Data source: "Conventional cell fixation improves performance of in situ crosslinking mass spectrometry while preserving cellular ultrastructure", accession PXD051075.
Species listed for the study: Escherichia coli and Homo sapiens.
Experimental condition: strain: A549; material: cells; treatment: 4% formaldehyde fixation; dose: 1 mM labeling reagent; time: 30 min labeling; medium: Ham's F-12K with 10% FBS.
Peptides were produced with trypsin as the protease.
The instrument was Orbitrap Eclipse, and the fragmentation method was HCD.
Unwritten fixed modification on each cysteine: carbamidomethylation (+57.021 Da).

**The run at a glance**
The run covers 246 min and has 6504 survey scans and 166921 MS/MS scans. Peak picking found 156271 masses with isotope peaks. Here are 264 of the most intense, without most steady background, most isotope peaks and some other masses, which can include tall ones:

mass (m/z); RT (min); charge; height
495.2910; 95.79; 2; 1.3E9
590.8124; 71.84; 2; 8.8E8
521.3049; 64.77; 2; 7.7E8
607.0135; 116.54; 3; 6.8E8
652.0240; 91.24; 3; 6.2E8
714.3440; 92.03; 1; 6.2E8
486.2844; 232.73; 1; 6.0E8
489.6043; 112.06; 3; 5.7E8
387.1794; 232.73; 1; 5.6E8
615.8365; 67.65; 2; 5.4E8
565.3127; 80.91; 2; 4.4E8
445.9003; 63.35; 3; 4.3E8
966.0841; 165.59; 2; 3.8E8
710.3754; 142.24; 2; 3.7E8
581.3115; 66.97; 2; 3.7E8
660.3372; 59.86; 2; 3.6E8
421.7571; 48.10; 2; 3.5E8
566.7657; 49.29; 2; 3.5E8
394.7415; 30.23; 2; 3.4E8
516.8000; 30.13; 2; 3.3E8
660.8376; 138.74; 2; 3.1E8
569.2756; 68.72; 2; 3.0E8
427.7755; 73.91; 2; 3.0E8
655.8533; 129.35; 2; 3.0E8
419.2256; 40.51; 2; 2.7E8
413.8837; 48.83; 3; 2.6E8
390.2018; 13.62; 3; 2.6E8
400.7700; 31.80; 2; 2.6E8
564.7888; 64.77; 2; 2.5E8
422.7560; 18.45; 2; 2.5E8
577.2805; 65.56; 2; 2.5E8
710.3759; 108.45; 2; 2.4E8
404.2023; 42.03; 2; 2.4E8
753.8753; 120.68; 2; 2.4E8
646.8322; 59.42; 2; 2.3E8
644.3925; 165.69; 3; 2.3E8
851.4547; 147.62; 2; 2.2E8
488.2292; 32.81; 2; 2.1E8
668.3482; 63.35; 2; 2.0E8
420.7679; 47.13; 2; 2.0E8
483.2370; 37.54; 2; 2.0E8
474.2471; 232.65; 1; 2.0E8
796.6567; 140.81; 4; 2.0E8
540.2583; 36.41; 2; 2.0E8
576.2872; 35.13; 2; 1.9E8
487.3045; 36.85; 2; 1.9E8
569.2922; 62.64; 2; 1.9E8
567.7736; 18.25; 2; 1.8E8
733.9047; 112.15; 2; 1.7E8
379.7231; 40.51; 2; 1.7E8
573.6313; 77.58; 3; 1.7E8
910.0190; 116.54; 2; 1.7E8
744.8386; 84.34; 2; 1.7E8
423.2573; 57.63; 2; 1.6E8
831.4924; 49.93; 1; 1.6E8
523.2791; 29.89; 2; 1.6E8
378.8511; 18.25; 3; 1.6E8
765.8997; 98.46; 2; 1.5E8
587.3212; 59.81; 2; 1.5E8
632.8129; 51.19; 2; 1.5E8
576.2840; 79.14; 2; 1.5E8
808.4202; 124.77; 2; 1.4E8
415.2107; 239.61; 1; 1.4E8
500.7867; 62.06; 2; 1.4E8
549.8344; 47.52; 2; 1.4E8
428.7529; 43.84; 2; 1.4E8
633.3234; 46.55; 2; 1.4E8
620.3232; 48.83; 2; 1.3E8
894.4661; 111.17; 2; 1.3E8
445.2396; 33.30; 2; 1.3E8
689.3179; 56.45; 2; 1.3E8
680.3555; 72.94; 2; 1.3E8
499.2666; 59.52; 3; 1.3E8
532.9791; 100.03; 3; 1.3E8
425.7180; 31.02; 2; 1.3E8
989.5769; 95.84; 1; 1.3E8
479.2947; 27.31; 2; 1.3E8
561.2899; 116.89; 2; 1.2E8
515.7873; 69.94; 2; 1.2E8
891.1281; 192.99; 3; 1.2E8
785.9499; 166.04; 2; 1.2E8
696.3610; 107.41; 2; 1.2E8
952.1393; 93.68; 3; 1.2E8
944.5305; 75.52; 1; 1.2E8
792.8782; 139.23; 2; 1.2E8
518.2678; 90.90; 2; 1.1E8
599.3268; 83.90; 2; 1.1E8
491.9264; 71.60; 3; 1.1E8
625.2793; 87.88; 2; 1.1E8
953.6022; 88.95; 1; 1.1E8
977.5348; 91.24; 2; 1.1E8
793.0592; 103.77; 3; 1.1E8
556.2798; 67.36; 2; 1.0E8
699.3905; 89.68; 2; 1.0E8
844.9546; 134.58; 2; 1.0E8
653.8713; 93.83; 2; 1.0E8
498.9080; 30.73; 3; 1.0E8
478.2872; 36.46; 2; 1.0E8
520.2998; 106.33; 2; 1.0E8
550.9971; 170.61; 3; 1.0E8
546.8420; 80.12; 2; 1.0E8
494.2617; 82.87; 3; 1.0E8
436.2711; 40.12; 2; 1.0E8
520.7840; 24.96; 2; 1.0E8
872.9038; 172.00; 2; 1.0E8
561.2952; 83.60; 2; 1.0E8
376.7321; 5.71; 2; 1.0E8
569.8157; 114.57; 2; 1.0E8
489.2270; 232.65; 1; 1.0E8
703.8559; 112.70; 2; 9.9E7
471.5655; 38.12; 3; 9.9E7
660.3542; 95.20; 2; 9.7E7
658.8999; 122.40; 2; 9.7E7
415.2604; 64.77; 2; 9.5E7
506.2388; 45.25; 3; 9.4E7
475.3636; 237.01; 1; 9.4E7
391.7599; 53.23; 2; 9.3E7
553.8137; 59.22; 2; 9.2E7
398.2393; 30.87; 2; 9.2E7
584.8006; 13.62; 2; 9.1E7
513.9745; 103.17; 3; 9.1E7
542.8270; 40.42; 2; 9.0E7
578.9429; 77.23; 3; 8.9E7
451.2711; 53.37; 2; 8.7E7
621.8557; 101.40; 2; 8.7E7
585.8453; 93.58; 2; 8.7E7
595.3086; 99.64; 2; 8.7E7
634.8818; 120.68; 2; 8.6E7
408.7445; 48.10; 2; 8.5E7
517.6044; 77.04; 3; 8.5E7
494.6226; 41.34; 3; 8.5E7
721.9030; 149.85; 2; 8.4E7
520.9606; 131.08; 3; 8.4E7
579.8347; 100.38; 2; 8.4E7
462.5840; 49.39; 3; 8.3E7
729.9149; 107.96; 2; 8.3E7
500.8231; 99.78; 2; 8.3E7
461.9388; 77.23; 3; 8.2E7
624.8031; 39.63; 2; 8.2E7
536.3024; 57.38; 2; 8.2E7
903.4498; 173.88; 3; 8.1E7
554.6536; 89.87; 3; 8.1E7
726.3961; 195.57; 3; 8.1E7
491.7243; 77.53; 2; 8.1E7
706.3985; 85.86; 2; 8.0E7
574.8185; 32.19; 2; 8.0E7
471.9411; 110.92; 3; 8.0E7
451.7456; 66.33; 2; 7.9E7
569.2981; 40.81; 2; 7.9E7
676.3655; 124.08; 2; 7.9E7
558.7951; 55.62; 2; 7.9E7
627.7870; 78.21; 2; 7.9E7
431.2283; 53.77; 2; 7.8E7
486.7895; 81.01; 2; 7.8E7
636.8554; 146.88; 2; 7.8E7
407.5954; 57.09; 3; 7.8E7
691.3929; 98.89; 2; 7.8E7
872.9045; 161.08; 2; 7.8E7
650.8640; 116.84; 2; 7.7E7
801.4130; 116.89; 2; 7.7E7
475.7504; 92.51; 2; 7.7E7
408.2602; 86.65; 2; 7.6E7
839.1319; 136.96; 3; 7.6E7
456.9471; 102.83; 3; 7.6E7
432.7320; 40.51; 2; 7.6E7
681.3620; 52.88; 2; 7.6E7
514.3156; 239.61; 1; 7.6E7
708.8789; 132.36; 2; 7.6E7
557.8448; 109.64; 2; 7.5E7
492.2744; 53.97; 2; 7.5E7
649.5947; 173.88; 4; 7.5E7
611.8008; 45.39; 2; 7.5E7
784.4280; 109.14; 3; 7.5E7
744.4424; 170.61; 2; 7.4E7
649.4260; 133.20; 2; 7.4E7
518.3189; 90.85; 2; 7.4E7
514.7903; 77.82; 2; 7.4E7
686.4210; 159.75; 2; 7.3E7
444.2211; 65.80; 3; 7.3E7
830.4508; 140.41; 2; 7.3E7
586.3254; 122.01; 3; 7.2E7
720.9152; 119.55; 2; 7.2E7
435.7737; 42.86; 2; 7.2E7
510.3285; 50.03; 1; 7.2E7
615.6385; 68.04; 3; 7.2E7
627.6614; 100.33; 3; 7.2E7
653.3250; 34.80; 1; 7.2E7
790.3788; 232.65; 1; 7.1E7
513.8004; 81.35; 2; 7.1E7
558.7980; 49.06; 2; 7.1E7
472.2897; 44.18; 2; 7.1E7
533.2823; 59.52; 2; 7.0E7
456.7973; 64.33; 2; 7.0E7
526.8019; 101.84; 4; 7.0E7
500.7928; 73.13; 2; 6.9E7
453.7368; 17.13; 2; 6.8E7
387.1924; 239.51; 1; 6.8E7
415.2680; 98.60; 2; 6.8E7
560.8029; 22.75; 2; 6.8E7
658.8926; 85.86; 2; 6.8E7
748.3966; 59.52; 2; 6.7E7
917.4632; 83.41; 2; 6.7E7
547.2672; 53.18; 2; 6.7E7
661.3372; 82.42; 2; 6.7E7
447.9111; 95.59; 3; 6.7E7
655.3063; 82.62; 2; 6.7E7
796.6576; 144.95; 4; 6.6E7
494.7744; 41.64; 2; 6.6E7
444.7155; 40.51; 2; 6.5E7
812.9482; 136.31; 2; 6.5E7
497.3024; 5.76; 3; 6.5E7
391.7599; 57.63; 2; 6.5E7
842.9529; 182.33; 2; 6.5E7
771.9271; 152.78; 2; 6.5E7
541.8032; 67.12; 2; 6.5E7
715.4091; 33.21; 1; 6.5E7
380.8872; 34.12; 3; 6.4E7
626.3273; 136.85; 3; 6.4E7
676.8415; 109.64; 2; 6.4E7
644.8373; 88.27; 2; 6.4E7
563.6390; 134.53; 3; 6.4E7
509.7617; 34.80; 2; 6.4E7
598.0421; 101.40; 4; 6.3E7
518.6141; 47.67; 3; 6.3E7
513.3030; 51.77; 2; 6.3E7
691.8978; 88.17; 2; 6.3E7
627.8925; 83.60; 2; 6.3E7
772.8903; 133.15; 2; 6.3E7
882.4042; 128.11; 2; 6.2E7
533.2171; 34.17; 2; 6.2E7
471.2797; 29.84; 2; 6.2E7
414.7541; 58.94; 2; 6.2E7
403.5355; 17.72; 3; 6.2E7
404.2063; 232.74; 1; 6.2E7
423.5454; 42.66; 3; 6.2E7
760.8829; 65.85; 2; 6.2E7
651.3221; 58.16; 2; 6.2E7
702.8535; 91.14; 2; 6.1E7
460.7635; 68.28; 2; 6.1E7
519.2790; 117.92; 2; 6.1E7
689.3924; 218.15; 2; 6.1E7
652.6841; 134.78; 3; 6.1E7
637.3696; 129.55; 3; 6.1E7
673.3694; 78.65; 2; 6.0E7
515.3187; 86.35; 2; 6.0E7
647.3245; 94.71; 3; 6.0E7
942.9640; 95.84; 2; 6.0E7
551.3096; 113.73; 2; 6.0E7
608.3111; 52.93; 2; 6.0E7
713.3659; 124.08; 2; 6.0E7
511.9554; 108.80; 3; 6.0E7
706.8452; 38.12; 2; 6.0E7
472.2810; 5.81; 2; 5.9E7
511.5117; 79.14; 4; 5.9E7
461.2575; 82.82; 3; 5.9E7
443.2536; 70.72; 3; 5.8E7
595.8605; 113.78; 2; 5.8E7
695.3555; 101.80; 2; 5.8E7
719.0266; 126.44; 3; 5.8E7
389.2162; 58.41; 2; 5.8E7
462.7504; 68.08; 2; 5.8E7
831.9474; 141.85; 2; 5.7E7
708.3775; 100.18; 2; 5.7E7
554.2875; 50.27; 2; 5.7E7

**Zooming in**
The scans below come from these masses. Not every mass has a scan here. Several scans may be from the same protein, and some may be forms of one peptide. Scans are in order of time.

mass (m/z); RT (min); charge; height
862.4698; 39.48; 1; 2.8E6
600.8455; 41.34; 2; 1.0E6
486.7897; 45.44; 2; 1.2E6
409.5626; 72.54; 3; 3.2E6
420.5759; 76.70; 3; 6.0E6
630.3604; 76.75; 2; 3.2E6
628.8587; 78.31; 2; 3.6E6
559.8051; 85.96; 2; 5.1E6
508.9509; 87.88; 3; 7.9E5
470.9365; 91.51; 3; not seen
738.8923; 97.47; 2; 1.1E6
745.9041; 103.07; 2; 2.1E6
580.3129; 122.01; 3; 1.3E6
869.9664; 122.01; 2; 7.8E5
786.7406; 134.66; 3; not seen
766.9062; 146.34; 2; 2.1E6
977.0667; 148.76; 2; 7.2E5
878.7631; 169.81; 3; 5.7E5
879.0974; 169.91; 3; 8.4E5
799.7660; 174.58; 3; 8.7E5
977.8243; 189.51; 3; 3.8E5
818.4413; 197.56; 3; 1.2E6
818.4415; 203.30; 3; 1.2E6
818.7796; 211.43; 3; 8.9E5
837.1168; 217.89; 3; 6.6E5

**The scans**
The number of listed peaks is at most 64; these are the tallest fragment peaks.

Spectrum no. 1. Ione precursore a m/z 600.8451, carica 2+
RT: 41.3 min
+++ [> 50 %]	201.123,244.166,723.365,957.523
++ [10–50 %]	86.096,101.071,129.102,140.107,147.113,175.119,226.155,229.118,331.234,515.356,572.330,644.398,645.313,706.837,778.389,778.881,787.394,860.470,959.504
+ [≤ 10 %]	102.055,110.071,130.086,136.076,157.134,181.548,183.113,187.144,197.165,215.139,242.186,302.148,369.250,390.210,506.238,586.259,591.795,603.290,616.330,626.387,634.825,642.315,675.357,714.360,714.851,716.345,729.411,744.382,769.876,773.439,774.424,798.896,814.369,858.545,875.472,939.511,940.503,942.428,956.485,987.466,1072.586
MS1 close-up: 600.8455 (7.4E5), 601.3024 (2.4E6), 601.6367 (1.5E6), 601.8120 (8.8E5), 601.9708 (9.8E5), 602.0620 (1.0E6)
Interpretation: KLTELGTVDPK
Confidence: very strong, 99%
Fragment ions: 86.096 immonium L/I | 102.055 immonium E | 129.102 y1-H2O | 130.086 y1-NH3 | 147.113 y1 | 226.155 y2-H2O | 242.186 b2 | 244.166 y2 | 616.330 y6 | 729.411 y7 | 939.511 b9-H2O | 940.503 b9-NH3 | 957.523 b9 | 959.504 y9 | 1072.586 y10

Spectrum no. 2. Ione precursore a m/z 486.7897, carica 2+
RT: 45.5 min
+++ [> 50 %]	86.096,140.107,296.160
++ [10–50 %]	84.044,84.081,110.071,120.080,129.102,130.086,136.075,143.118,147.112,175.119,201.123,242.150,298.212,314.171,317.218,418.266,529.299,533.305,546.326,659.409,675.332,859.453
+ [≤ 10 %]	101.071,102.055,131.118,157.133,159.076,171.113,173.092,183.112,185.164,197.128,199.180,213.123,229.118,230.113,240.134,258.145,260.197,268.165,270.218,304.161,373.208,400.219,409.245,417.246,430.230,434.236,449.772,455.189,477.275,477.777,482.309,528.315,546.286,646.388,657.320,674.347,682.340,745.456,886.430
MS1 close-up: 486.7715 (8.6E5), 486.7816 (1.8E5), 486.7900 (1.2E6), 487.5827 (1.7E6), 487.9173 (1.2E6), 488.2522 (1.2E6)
Interpretation: EK(+56.03)IQTGLK
Confidence: strong, 90%
Fragment ions: 84.044 immonium E-H2O | 84.081 immonium K-NH3 | 86.096 immonium L/I | 101.071 immonium Q | 102.055 a1 | 129.102 y1-H2O | 130.086 y1-NH3 | 143.118 GL-CO internal | 147.112 y1 | 159.076 TG internal | 171.113 GL internal | 201.123 y4-NH3++ | 230.113 QT internal | 242.150 IQ internal | 260.197 y2 | 270.218 K(+56.03)I-CO internal | 296.160 b2-H2O | 298.212 K(+56.03)I internal | 314.171 b2 | 317.218 y3 | 400.219 IQTG internal | 409.245 b3-H2O | 418.266 y4 | 528.315 y5-H2O | 529.299 y5-NH3 | 546.326 y5 | 659.409 y6

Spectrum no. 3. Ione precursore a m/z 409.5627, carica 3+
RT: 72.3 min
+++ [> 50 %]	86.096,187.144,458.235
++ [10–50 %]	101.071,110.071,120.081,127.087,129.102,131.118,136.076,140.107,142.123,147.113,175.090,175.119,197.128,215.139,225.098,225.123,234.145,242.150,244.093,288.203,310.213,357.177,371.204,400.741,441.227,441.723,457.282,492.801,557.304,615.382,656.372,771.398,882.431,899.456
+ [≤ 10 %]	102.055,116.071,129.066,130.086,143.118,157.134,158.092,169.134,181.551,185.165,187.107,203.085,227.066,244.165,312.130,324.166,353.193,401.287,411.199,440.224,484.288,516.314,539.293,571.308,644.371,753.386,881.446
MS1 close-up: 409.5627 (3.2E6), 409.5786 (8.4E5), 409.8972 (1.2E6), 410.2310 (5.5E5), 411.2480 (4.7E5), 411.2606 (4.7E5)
Interpretation: ITLQDVVSHSK
Confidence: very strong, 99%
Fragment ions: 86.096 immonium L/I | 101.071 immonium Q | 110.071 immonium H | 129.102 y1-H2O | 130.086 y1-NH3 | 147.113 y1 | 187.107 VS internal | 187.144 a2 | 197.128 b2-H2O | 215.139 b2 | 225.098 SH internal | 234.145 y2 | 242.150 LQ internal | 244.093 QD internal | 310.213 b3-H2O | 312.130 SHS internal | 324.166 VSH internal | 353.193 y3-H2O | 357.177 LQD internal | 371.204 y3 | 411.199 VSHS internal | 440.224 y4-H2O | 441.227 y8-H2O++ | 441.723 y8-NH3++ | 458.235 y4 | 539.293 y5-H2O | 557.304 y5 | 571.308 b5 | 656.372 y6 | 753.386 y7-H2O | 771.398 y7 | 881.446 y8-H2O | 882.431 y8-NH3 | 899.456 y8

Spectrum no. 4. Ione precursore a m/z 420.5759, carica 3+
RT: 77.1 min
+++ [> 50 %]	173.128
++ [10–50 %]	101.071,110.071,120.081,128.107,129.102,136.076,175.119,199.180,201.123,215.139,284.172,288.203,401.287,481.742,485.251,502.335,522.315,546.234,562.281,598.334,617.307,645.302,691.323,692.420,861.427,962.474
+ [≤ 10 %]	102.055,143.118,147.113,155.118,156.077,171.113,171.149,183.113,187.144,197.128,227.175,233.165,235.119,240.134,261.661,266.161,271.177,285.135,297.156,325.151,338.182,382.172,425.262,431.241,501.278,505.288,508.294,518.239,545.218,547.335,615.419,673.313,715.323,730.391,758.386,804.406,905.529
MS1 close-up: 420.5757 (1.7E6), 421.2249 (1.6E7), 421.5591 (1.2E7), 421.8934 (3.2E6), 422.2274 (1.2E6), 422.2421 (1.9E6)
Interpretation: MREEVITLIR
Confidence: very strong, 99%
Fragment ions: 102.055 immonium E | 175.119 y1 | 271.177 y2-NH3 | 288.203 y2 | 401.287 y3 | 502.335 y4 | 518.239 a4 | 546.234 b4 | 615.419 y5 | 617.307 a5 | 645.302 b5 | 730.391 a6 | 758.386 b6
Probably mixed in: TVVTGIEMFHK, charge 3, m/z 421.22; its peaks: 147.113 y1 | 201.123 b2 | 284.172 y2 | 431.241 y3 | 562.281 y4 | 691.323 y5 | 804.406 y6 | 861.427 y7 | 962.474 y8

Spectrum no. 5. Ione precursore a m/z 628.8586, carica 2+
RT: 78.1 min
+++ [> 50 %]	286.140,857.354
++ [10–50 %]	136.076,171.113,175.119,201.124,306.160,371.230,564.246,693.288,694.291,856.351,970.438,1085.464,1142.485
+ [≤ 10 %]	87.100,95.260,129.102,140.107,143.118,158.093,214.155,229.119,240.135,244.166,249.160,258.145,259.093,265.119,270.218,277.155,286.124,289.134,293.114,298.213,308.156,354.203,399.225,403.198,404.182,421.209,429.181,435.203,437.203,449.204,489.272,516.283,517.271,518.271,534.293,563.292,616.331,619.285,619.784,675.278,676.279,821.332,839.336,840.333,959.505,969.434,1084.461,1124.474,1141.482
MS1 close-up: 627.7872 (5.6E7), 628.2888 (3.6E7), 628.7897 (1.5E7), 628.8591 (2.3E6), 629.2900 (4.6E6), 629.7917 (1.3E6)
Interpretation: no reliable match

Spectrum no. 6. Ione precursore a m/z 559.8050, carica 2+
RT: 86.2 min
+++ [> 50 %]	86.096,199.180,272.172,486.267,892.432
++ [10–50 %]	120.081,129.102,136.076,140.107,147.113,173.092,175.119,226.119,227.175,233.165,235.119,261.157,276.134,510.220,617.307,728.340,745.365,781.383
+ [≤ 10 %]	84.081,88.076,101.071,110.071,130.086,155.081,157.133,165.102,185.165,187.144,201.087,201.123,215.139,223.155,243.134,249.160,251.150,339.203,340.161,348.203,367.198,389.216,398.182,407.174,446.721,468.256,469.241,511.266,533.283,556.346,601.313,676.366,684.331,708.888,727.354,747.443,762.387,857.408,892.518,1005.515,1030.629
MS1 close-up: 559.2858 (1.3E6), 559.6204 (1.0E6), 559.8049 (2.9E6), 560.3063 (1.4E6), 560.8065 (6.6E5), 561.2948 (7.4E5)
Interpretation: LIFQMPQNK
Confidence: very strong, 99%
Fragment ions: 84.081 immonium K-NH3 | 86.096 immonium L/I | 101.071 immonium Q | 120.081 immonium F | 129.102 y1-H2O | 130.086 y1-NH3 | 147.113 y1 | 199.180 a2 | 226.119 PQ internal | 227.175 b2 | 261.157 y2 | 276.134 FQ internal | 340.161 PQN internal | 389.216 y3 | 407.174 FQM internal | 446.721 y7++ | 468.256 y4-H2O | 469.241 y4-NH3 | 486.267 y4 | 617.307 y5 | 728.340 y6-NH3 | 745.365 y6 | 892.432 y7 | 1005.515 y8

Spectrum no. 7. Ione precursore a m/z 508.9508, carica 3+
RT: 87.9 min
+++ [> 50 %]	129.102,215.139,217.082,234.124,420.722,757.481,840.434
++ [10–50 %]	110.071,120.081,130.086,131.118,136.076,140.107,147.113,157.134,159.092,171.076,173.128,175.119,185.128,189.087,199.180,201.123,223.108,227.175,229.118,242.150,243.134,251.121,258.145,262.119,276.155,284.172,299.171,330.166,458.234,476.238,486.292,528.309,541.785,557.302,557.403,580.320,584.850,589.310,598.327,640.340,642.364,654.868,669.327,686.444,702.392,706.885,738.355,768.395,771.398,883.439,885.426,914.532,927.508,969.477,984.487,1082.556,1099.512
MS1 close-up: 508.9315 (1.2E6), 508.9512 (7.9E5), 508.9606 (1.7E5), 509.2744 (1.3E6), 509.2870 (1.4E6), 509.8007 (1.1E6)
Interpretation: NK(+56.03)ITLQDVVSHSK
Confidence: weak, 40%
Fragment ions: 110.071 immonium H | 129.102 y1-H2O | 130.086 y1-NH3 | 147.113 y1 | 299.171 b2 | 458.234 y4 | 557.302 y5 | 771.398 y7

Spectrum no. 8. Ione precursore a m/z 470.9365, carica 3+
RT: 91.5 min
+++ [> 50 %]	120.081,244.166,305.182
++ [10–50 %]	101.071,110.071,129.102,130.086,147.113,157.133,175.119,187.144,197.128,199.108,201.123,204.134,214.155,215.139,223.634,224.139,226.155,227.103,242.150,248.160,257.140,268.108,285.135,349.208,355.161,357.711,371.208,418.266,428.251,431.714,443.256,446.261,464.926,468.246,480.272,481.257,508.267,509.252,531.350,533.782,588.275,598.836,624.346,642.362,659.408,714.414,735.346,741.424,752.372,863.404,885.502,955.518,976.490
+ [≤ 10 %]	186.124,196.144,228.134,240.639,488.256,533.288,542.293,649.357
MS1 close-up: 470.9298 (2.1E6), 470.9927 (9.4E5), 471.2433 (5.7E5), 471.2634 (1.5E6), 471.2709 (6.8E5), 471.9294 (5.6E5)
Compared with scan 3, the neutral mass is about 184.12 Da heavier. Shared peaks include that scan's b2 and y1. Moved by the same mass: scan 3's y2 to 418.266 (y3 here), y4 to 642.362 (y5 here), y5 to 741.424 (y6 here), y7 to 955.518 (y8 here).
Interpretation: ITLQDVVSHSK(+56.03)K
Confidence: strong, 90%
Fragment ions: 101.071 immonium Q | 110.071 immonium H | 129.102 y1-H2O | 130.086 y1-NH3 | 147.113 y1 | 187.144 a2 | 197.128 b2-H2O | 201.123 y3-NH3++ | 215.139 b2 | 418.266 y3 | 533.288 y9-H2O++ | 533.782 y9-NH3++ | 542.293 y9++ | 598.836 y10++ | 624.346 y5-H2O | 642.362 y5 | 649.357 y11++ | 741.424 y6 | 955.518 y8

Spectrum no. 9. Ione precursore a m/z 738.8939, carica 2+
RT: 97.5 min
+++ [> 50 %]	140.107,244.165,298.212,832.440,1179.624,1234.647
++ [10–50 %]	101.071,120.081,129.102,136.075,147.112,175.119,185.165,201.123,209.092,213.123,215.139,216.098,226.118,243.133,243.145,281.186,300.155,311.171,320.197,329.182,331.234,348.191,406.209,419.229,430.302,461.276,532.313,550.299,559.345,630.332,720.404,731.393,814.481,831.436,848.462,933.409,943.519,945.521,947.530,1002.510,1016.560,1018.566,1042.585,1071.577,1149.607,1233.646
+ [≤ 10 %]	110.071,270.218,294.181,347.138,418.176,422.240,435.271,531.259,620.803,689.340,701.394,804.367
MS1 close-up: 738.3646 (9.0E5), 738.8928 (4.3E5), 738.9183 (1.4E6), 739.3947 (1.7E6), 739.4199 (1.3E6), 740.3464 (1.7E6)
Interpretation: NKYQELINDIAR
Confidence: strong, 90%
Fragment ions: 101.071 immonium Q | 136.075 immonium Y | 175.119 y1 | 226.118 b2-NH3 | 243.145 b2 | 406.209 b3 | 701.394 y6 | 814.481 y7 | 943.519 y8 | 1071.577 y9 | 1234.647 y10
Probably mixed in: LSQMAVQGLQQFK, charge 2, m/z 739.40; its peaks: 147.112 y1 | 201.123 b2 | 294.181 y2 | 329.182 b3 | 422.240 y3 | 531.259 b5 | 550.299 y4 | 630.332 b6 | 720.404 y6 | 848.462 y7 | 947.530 y8 | 1018.566 y9 | 1149.607 y10

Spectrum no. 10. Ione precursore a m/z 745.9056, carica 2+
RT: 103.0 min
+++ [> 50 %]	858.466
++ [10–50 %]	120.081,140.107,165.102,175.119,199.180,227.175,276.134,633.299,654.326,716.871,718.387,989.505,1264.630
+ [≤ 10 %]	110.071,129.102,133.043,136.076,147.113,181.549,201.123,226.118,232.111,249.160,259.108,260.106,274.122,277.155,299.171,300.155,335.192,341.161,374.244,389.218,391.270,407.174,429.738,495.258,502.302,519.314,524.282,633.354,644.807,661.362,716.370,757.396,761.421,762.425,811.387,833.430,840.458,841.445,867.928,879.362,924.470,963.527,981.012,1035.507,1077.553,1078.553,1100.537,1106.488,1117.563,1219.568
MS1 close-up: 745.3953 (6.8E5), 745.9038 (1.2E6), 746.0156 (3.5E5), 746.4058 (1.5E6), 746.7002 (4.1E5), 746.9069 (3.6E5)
Relative to scan 6, this peptide measures about 372.20 Da heavier. Recurring here: that scan's b2 and y1. Shifted by that mass: scan 6's y3 to 761.421 (y6 here), y5 to 989.505 (y8 here), y6 to 1117.563 (y9 here), y7 to 1264.630 (y10 here).
Interpretation: LIFQMPQNK(+56.03)STK
Confidence: strong, 90%
Fragment ions: 120.081 immonium F | 129.102 y1-H2O | 147.113 y1 | 199.180 a2 | 226.118 PQ internal | 227.175 b2 | 232.111 QM-CO internal | 260.106 QM internal | 276.134 FQ internal | 299.171 NK(+56.03) internal | 335.192 y3 | 374.244 b3 | 389.218 IFQ internal | 407.174 FQM internal | 429.738 y7++ | 495.258 y8++ | 502.302 b4 | 519.314 y4 | 524.282 PQNK(+56.03) internal | 761.421 y6 | 841.445 y7-NH3 | 989.505 y8 | 1100.537 y9-NH3 | 1117.563 y9 | 1264.630 y10

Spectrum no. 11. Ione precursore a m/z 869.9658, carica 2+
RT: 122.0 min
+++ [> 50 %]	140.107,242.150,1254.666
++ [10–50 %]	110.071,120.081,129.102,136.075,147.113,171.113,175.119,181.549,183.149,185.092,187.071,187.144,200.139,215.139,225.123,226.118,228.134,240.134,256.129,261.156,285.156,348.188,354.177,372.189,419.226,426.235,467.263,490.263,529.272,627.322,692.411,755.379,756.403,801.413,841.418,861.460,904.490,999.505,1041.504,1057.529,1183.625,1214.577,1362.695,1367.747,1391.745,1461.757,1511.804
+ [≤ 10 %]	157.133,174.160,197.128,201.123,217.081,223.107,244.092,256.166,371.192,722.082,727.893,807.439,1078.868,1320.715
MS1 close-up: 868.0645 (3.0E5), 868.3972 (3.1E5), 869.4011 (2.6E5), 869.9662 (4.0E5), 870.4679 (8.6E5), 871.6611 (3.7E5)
Interpretation: NLGSIAK(+56.03)MLQHAASNK
Confidence: strong, 90%
Fragment ions: 110.071 immonium H | 129.102 y1-H2O | 147.113 y1 | 171.113 LG internal | 200.139 a2 | 201.123 SI internal | 228.134 b2 | 242.150 LQ internal | 256.166 AK(+56.03) internal | 261.156 y2 | 285.156 b3 | 348.188 y3 | 354.177 b4-H2O | 372.189 b4 | 419.226 y4 | 467.263 b5-H2O | 490.263 y5 | 627.322 y6 | 727.893 y13++ | 755.379 y7 | 756.403 y14++ | 861.460 parent-NH3++ | 999.505 y9 | 1183.625 y10 | 1254.666 y11 | 1320.715 b12 | 1367.747 y12 | 1391.745 b13 | 1461.757 b14-NH3 | 1511.804 y14

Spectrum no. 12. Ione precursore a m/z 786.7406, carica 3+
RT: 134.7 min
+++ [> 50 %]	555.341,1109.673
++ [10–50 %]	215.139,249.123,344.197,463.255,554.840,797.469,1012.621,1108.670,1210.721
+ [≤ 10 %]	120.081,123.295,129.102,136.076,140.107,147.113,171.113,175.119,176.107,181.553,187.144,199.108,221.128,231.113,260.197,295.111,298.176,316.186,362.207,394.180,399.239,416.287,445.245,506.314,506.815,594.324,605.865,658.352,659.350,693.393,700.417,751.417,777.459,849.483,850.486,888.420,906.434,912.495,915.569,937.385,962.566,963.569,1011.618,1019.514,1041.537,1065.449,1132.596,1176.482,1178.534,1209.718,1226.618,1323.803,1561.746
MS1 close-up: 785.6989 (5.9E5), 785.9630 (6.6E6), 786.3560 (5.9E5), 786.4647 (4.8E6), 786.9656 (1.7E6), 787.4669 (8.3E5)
Interpretation: ARDDYK(+56.03)TLINAEDPPMVVVR
Confidence: very weak, 35%
Fragment ions: 136.076 immonium Y | 175.119 y1 | 399.239 y7++ | 700.417 y6 | 797.469 y7 | 888.420 b7-H2O | 906.434 b7 | 912.495 y8 | 1019.514 b8 | 1041.537 y9 | 1132.596 b9 | 1226.618 y11 | 1561.746 b13

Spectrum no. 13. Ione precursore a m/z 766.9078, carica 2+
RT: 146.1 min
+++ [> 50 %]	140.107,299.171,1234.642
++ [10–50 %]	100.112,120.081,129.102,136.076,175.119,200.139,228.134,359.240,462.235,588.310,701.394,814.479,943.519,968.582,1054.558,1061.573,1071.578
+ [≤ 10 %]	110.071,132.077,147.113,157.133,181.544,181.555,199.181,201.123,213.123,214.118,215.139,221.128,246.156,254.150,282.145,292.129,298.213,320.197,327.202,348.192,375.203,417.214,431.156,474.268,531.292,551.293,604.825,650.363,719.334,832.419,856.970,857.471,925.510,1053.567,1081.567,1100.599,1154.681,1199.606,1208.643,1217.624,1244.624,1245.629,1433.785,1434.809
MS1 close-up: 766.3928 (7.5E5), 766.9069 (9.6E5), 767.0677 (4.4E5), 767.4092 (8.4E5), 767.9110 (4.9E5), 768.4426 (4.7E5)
Against scan 9, this peptide measures about 56.03 Da heavier. Shared peaks include scan 9's y1, y6, y7, y8, y9 and y10. Moved by the same mass: that scan's b2 to 299.171, b3 to 462.235.
Interpretation: NK(+56.03)YQELINDIAR
Confidence: strong, 90%
Fragment ions: 136.076 immonium Y | 175.119 y1 | 200.139 IN-CO internal | 228.134 IN internal | 246.156 y2 | 282.145 b2-NH3 | 292.129 YQ internal | 299.171 b2 | 320.197 K(+56.03)Y-CO internal | 348.192 K(+56.03)Y internal | 359.240 y3 | 462.235 b3 | 474.268 y4 | 588.310 y5 | 701.394 y6 | 719.334 b5 | 814.479 y7 | 832.419 b6 | 925.510 y8-H2O | 943.519 y8 | 1053.567 y9-H2O | 1054.558 y9-NH3 | 1071.578 y9 | 1217.624 y10-NH3 | 1234.642 y10

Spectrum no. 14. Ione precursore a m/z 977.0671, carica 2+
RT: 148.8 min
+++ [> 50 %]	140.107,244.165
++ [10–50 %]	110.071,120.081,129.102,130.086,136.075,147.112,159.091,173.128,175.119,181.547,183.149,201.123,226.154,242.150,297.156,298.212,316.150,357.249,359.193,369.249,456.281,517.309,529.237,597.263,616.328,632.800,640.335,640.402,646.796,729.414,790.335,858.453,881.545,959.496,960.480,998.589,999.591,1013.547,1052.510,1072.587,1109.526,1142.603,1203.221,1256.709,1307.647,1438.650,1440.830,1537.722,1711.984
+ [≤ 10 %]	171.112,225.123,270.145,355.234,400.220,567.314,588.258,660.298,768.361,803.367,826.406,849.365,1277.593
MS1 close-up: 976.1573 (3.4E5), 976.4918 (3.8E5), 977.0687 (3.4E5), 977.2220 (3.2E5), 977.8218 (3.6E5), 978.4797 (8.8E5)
Relative to scan 1, this peptide measures about 752.44 Da heavier. The peaks in common include that scan's y1, y2, y6, y7, y9 and y10.
Interpretation: IQTGLK(+56.03)K(+56.03)LTELGTVDPK
Confidence: strong, 90%
Fragment ions: 129.102 y1-H2O | 130.086 y1-NH3 | 147.112 y1 | 225.123 b2-NH3 | 226.154 y2-H2O | 242.150 b2 | 244.165 y2 | 316.150 TVD internal | 355.234 GLK(+56.03) internal | 359.193 y3 | 400.220 b4 | 456.281 TGLK(+56.03) internal | 616.328 y6 | 729.414 y7 | 858.453 y8 | 881.545 b7 | 959.496 y9 | 1072.587 y10 | 1256.709 y11 | 1440.830 y12 | 1711.984 y15

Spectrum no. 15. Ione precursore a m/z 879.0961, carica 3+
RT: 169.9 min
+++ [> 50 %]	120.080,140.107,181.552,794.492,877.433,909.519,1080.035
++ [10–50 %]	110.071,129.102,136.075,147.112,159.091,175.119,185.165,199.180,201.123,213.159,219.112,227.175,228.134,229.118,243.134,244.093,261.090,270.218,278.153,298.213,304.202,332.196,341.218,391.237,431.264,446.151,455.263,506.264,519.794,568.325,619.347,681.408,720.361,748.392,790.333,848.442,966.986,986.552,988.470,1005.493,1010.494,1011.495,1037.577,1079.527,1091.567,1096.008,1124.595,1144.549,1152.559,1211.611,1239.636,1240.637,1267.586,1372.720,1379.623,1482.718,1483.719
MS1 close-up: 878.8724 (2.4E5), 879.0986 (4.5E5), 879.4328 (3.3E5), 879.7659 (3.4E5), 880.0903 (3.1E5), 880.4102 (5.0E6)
Interpretation: K(+56.03)FVHLLDQSDQDFQEELDLMK isolated at M+1
Confidence: moderate, 75%
Fragment ions: 110.071 immonium H | 120.080 immonium F | 129.102 y1-H2O | 147.112 y1 | 199.180 LL-CO internal | 201.123 LD-CO internal | 227.175 LL internal | 229.118 LD internal | 243.134 EL internal | 244.093 DQ internal | 278.153 y2 | 304.202 a2 | 332.196 b2 | 391.237 y3 | 431.264 b3 | 446.151 DQSD internal | 455.263 b7++ | 506.264 y4 | 568.325 b4 | 619.347 y5 | 681.408 b5 | 748.392 y6 | 794.492 b6 | 877.433 y7 | 909.519 b7 | 988.470 y8-NH3 | 1005.493 y8 | 1037.577 b8 | 1152.559 y9 | 1239.636 b10 | 1240.637 b10 13C | 1267.586 y10 | 1482.718 b12 | 1483.719 b12 13C

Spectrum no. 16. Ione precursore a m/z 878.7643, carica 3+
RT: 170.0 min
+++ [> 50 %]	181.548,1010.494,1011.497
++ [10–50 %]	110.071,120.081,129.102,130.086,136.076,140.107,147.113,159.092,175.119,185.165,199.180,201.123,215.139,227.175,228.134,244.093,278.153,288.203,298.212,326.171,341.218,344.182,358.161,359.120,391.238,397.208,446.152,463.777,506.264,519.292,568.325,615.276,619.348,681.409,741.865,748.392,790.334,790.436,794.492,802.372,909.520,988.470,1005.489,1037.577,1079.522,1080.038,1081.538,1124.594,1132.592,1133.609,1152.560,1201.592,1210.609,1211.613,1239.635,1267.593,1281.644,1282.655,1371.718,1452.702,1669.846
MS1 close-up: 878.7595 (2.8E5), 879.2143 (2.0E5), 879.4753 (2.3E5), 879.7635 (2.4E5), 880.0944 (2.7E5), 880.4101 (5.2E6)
Interpretation: K(+56.03)FVHLLDQSDQDFQEELDLMK
Confidence: strong, 90%
Fragment ions: 110.071 immonium H | 120.081 immonium F | 129.102 y1-H2O | 130.086 y1-NH3 | 147.113 y1 | 278.153 y2 | 358.161 ELD internal | 359.120 DQD internal | 391.238 y3 | 446.152 DQSD internal | 506.264 y4 | 519.292 b8++ | 568.325 b4 | 619.348 y5 | 681.409 b5 | 741.865 b12++ | 748.392 y6 | 794.492 b6 | 909.520 b7 | 988.470 y8-NH3 | 1005.489 y8 | 1037.577 b8 | 1152.560 y9 | 1239.635 b10 | 1267.593 y10

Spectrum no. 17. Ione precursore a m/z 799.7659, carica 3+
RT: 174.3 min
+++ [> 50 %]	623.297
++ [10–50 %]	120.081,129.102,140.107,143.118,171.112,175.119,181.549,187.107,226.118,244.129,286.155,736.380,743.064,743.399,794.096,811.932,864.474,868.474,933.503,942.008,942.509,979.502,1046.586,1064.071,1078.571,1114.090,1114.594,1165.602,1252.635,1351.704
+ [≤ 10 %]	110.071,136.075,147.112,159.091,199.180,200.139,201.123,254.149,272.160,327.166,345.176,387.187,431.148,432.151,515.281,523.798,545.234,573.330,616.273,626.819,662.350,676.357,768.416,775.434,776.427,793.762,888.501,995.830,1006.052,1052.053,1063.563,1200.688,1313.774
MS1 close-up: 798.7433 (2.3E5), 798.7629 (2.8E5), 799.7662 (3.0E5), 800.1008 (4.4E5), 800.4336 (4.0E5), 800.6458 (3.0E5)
Interpretation: AVTDKFLSAIVSSVDKIPYGMR
Confidence: very strong, 99%
Fragment ions: 120.081 immonium F | 136.075 immonium Y | 143.118 a2 | 171.112 b2 | 175.119 y1 | 187.107 VS internal | 201.123 VT internal | 244.129 DK internal | 254.149 b3-H2O | 272.160 b3 | 327.166 TDK-H2O internal | 345.176 TDK internal | 387.187 b4 | 515.281 b5 | 523.798 b10++ | 573.330 b11++ | 623.297 y5 | 626.819 y11++ | 662.350 b6 | 676.357 y12++ | 736.380 y6 | 743.064 y20+++ | 743.399 y20+++ 13C | 768.416 y14++ | 775.434 b7 | 793.762 parent-H2O+++ | 794.096 parent-NH3+++ | 811.932 y15++ | 864.474 y7 | 868.474 y16++ | 933.503 b9 | 942.008 y17++ | 942.509 y17++ 13C | 979.502 y8 | 1006.052 y18++ | 1046.586 b10 | 1063.563 y19++ | 1064.071 y19++ 13C | 1078.571 y9 | 1114.090 y20++ | 1114.594 y20++ 13C | 1165.602 y10 | 1252.635 y11 | 1351.704 y12

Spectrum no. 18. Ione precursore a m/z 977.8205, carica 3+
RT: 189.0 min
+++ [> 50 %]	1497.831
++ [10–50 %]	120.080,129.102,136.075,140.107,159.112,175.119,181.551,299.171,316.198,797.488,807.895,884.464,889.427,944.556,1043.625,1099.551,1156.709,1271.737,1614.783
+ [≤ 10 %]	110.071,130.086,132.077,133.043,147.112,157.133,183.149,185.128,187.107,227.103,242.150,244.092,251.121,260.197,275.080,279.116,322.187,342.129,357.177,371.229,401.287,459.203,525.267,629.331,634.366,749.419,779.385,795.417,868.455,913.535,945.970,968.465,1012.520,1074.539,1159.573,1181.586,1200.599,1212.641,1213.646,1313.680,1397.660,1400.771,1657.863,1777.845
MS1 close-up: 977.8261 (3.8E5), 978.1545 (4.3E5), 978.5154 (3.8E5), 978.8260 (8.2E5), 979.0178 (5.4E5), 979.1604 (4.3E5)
Interpretation: MFLGDNAHLSIINEYLSQSYQK(+56.03)FR isolated at M+1
Confidence: very weak, 35%
Fragment ions: 110.071 immonium H | 120.080 immonium F | 136.075 immonium Y | 175.119 y1 | 251.121 a2 | 279.116 b2 | 322.187 y2 | 634.366 y4 | 884.464 y6 | 1012.520 y7 | 1099.551 y8 | 1181.586 b11-H2O | 1212.641 y9 | 1213.646 y9 13C

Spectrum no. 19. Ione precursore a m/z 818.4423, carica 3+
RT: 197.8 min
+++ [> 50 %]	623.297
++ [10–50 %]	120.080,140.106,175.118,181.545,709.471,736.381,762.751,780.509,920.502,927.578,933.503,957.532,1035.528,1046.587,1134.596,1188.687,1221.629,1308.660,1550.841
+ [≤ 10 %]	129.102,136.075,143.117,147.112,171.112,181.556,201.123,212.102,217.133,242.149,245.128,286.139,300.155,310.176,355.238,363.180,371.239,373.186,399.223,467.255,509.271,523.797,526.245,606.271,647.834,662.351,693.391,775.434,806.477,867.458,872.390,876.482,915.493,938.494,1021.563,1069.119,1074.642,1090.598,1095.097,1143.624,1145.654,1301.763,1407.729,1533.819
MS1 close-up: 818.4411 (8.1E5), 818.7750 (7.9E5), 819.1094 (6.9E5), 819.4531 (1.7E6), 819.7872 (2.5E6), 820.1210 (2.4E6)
Relative to scan 17, this peptide measures about 56.03 Da heavier. Shared peaks include scan 17's b6, b7, b9, b10, b10++, y1, y5 and y6. Shifted by that mass: scan 17's y7 to 920.502, y8 to 1035.528, y9 to 1134.596, y10 to 1221.629, y11 to 1308.660.
Interpretation: AVTDKFLSAIVSSVDK(+56.03)IPYGMR
Confidence: strong, 90%
Fragment ions: 120.080 immonium F | 136.075 immonium Y | 143.117 a2 | 171.112 b2 | 175.118 y1 | 201.123 VT internal | 300.155 DK(+56.03) internal | 363.180 y3 | 399.223 VDK(+56.03) internal | 467.255 b9++ | 523.797 b10++ | 526.245 y4 | 606.271 y5-NH3 | 623.297 y5 | 662.351 b6 | 736.381 y6 | 775.434 b7 | 915.493 b9-H2O | 920.502 y7 | 933.503 b9 | 1035.528 y8 | 1046.587 b10 | 1134.596 y9 | 1145.654 b11 | 1221.629 y10 | 1308.660 y11 | 1407.729 y12 | 1533.819 b15

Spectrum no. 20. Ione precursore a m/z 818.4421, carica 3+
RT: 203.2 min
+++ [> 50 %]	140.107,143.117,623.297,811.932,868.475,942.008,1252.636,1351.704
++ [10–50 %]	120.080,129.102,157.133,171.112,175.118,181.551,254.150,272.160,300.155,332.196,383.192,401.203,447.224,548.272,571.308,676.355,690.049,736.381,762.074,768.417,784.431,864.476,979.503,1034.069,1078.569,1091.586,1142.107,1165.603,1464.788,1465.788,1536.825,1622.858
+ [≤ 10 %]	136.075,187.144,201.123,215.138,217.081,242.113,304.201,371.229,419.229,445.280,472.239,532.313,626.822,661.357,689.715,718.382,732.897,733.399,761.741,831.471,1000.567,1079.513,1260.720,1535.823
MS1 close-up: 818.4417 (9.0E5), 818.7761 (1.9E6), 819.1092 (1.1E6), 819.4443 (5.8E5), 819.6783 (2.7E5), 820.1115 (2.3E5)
Same precursor as scan 19, but 5 min later. A modification may sit on another residue here, which would move the fragments between the two sites. Shared peaks include scan 19's b2, y1, y5 and y6.
Interpretation: AVTDK(+56.03)FLSAIVSSVDKIPYGMR
Confidence: strong, 90%
Fragment ions: 120.080 immonium F | 136.075 immonium Y | 143.117 a2 | 171.112 b2 | 175.118 y1 | 201.123 VT internal | 217.081 TD internal | 254.150 b3-H2O | 272.160 b3 | 300.155 DK(+56.03) internal | 304.201 K(+56.03)F-CO internal | 332.196 K(+56.03)F internal | 371.229 SAIV internal | 383.192 TDK(+56.03)-H2O internal | 401.203 TDK(+56.03) internal | 419.229 FLSA internal | 445.280 K(+56.03)FL internal | 447.224 DK(+56.03)F internal | 532.313 K(+56.03)FLS internal | 548.272 TDK(+56.03)F internal | 571.308 b5 | 623.297 y5 | 626.822 y11++ | 676.355 y12++ | 718.382 b6 | 732.897 y13++ | 733.399 y13++ 13C | 736.381 y6 | 761.741 y20+++ | 762.074 y20+++ 13C | 768.417 y14++ | 811.932 y15++ | 864.476 y7 | 868.475 y16++ | 942.008 y17++ | 979.503 y8 | 1034.069 y18++ | 1078.569 y9 | 1091.586 y19++ | 1142.107 y20++ | 1165.603 y10 | 1252.636 y11 | 1351.704 y12 | 1464.788 y13 | 1465.788 y13 13C | 1535.823 y14 | 1536.825 y14 13C | 1622.858 y15

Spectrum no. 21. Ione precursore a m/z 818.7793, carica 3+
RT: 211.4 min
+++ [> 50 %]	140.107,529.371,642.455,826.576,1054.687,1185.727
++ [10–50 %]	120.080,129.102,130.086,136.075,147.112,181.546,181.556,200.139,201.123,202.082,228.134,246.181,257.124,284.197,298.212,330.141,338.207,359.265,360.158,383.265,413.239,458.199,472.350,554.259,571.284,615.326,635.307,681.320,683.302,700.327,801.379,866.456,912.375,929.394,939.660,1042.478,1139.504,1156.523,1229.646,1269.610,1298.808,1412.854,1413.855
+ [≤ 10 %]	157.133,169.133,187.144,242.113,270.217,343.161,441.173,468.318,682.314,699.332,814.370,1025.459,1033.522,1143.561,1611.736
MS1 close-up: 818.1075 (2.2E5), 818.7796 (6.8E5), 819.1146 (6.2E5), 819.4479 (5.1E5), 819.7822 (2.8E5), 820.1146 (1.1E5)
Interpretation: SNQQLENDLNLMDIK(+56.03)IGLLVK
Confidence: strong, 90%
Fragment ions: 129.102 y1-H2O | 130.086 y1-NH3 | 147.112 y1 | 200.139 LN-CO internal | 202.082 b2 | 228.134 LN internal | 246.181 y2 | 257.124 QQ internal | 270.217 IK(+56.03)-CO internal | 284.197 IGL internal | 298.212 IK(+56.03) internal | 330.141 b3 | 343.161 NDL internal | 359.265 y3 | 360.158 LMD internal | 383.265 GLLV internal | 413.239 DIK(+56.03) internal | 441.173 b4-NH3 | 458.199 b4 | 468.318 IK(+56.03)IG internal | 472.350 y4 | 529.371 y5 | 554.259 b5-NH3 | 571.284 b5 | 642.455 y6 | 682.314 b6-H2O | 683.302 b6-NH3 | 700.327 b6 | 814.370 b7 | 826.576 y7 | 912.375 b8-NH3 | 929.394 b8 | 939.660 y8 | 1025.459 b9-NH3 | 1042.478 b9 | 1054.687 y9 | 1139.504 b10-NH3 | 1156.523 b10 | 1185.727 y10 | 1269.610 b11 | 1298.808 y11 | 1412.854 y12 | 1413.855 y12 13C | 1611.736 b14-NH3

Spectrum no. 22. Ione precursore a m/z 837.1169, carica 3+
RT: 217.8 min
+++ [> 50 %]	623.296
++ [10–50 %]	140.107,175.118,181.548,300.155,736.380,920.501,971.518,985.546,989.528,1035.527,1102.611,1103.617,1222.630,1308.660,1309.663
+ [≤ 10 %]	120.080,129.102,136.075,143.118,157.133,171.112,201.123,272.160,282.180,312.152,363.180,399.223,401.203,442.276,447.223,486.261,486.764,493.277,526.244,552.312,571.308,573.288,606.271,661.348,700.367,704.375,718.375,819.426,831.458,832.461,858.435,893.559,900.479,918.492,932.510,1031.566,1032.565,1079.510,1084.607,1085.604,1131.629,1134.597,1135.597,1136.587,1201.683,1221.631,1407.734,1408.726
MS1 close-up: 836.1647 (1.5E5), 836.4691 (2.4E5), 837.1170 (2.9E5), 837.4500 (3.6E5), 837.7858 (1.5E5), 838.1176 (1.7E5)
Against scan 19, the neutral mass is about 56.02 Da heavier. Shared peaks include that scan's y5, y6, y7, y8, y9, y10, y11 and y12. Moved by the same mass: scan 19's b6 to 718.375, b7 to 831.458, b9 to 989.528, b10 to 1102.611, b11 to 1201.683.
Interpretation: AVTDK(+56.03)FLSAIVSSVDK(+56.03)IPYGMR
Confidence: strong, 90%
Fragment ions: 120.080 immonium F | 136.075 immonium Y | 143.118 a2 | 171.112 b2 | 175.118 y1 | 201.123 VT internal | 272.160 b3 | 300.155 DK(+56.03) internal | 312.152 y5++ | 363.180 y3 | 399.223 VDK(+56.03) internal | 401.203 TDK(+56.03) internal | 447.223 DK(+56.03)F internal | 486.261 b9-H2O++ | 486.764 b9-H2O++ 13C | 526.244 y4 | 571.308 b5 | 606.271 y5-NH3 | 623.296 y5 | 700.367 b6-H2O | 704.375 y12++ | 718.375 b6 | 736.380 y6 | 831.458 b7 | 832.461 b7 13C | 900.479 b8-H2O | 918.492 b8 | 920.501 y7 | 971.518 b9-H2O | 989.528 b9 | 1035.527 y8 | 1084.607 b10-H2O | 1085.604 b10-H2O 13C | 1102.611 b10 | 1103.617 b10 13C | 1134.597 y9 | 1135.597 y9 13C | 1201.683 b11 | 1221.631 y10 | 1222.630 y10 13C | 1308.660 y11 | 1407.734 y12 | 1408.726 y12 13C

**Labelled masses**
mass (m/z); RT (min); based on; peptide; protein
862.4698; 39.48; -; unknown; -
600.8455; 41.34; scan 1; KLTELGTVDPK; IQGAP1
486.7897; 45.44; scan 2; EK(+56.03)IQTGLK; IQGAP1
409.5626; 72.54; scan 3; ITLQDVVSHSK; IQGAP1
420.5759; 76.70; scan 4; MREEVITLIR; IQGAP1
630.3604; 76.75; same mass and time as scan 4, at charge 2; MREEVITLIR; IQGAP1
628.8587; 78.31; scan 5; unknown; -
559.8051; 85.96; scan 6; LIFQMPQNK; IQGAP1 (or a close relative)
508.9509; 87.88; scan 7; NK(+56.03)ITLQDVVSHSK (only a guess); IQGAP1, if the peptide is right
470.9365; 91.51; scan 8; ITLQDVVSHSK(+56.03)K; IQGAP1
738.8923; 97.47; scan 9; NKYQELINDIAR; IQGAP1
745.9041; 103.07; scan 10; LIFQMPQNK(+56.03)STK; IQGAP1 (or a close relative)
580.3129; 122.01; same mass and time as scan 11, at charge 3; NLGSIAK(+56.03)MLQHAASNK; IQGAP1
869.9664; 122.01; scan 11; NLGSIAK(+56.03)MLQHAASNK; IQGAP1
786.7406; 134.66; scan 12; ARDDYK(+56.03)TLINAEDPPMVVVR (only a guess); IQGAP1, if the peptide is right
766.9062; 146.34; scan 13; NK(+56.03)YQELINDIAR; IQGAP1
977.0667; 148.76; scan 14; IQTGLK(+56.03)K(+56.03)LTELGTVDPK; IQGAP1
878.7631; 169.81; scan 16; K(+56.03)FVHLLDQSDQDFQEELDLMK; IQGAP1
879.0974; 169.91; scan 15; K(+56.03)FVHLLDQSDQDFQEELDLMK isolated at M+1 (uncertain); IQGAP1, if the peptide is right
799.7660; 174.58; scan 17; AVTDKFLSAIVSSVDKIPYGMR; IQGAP1
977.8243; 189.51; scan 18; MFLGDNAHLSIINEYLSQSYQK(+56.03)FR isolated at M+1 (only a guess); IQGAP1, if the peptide is right
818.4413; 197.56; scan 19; AVTDKFLSAIVSSVDK(+56.03)IPYGMR; IQGAP1
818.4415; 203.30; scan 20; AVTDK(+56.03)FLSAIVSSVDKIPYGMR; IQGAP1
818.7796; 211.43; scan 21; SNQQLENDLNLMDIK(+56.03)IGLLVK; IQGAP1
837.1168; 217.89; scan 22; AVTDK(+56.03)FLSAIVSSVDK(+56.03)IPYGMR; IQGAP1

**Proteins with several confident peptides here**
- Scans 1, 2, 3, 4, 6, 8, 9, 10, 11, 13, 14, 16, 17, 19, 20, 21 and 22: 13 peptides of Ras GTPase-activating-like protein IQGAP1 (IQGAP1, P46940). These scans cover residues 871-922, 925-936, 989-1000, 1140-1161, 1224-1239 and 1457-1487 of its 1657 residues. 2 of the peptides could also come from a close relative. Scans 7, 12, 15 and 18 may belong here too.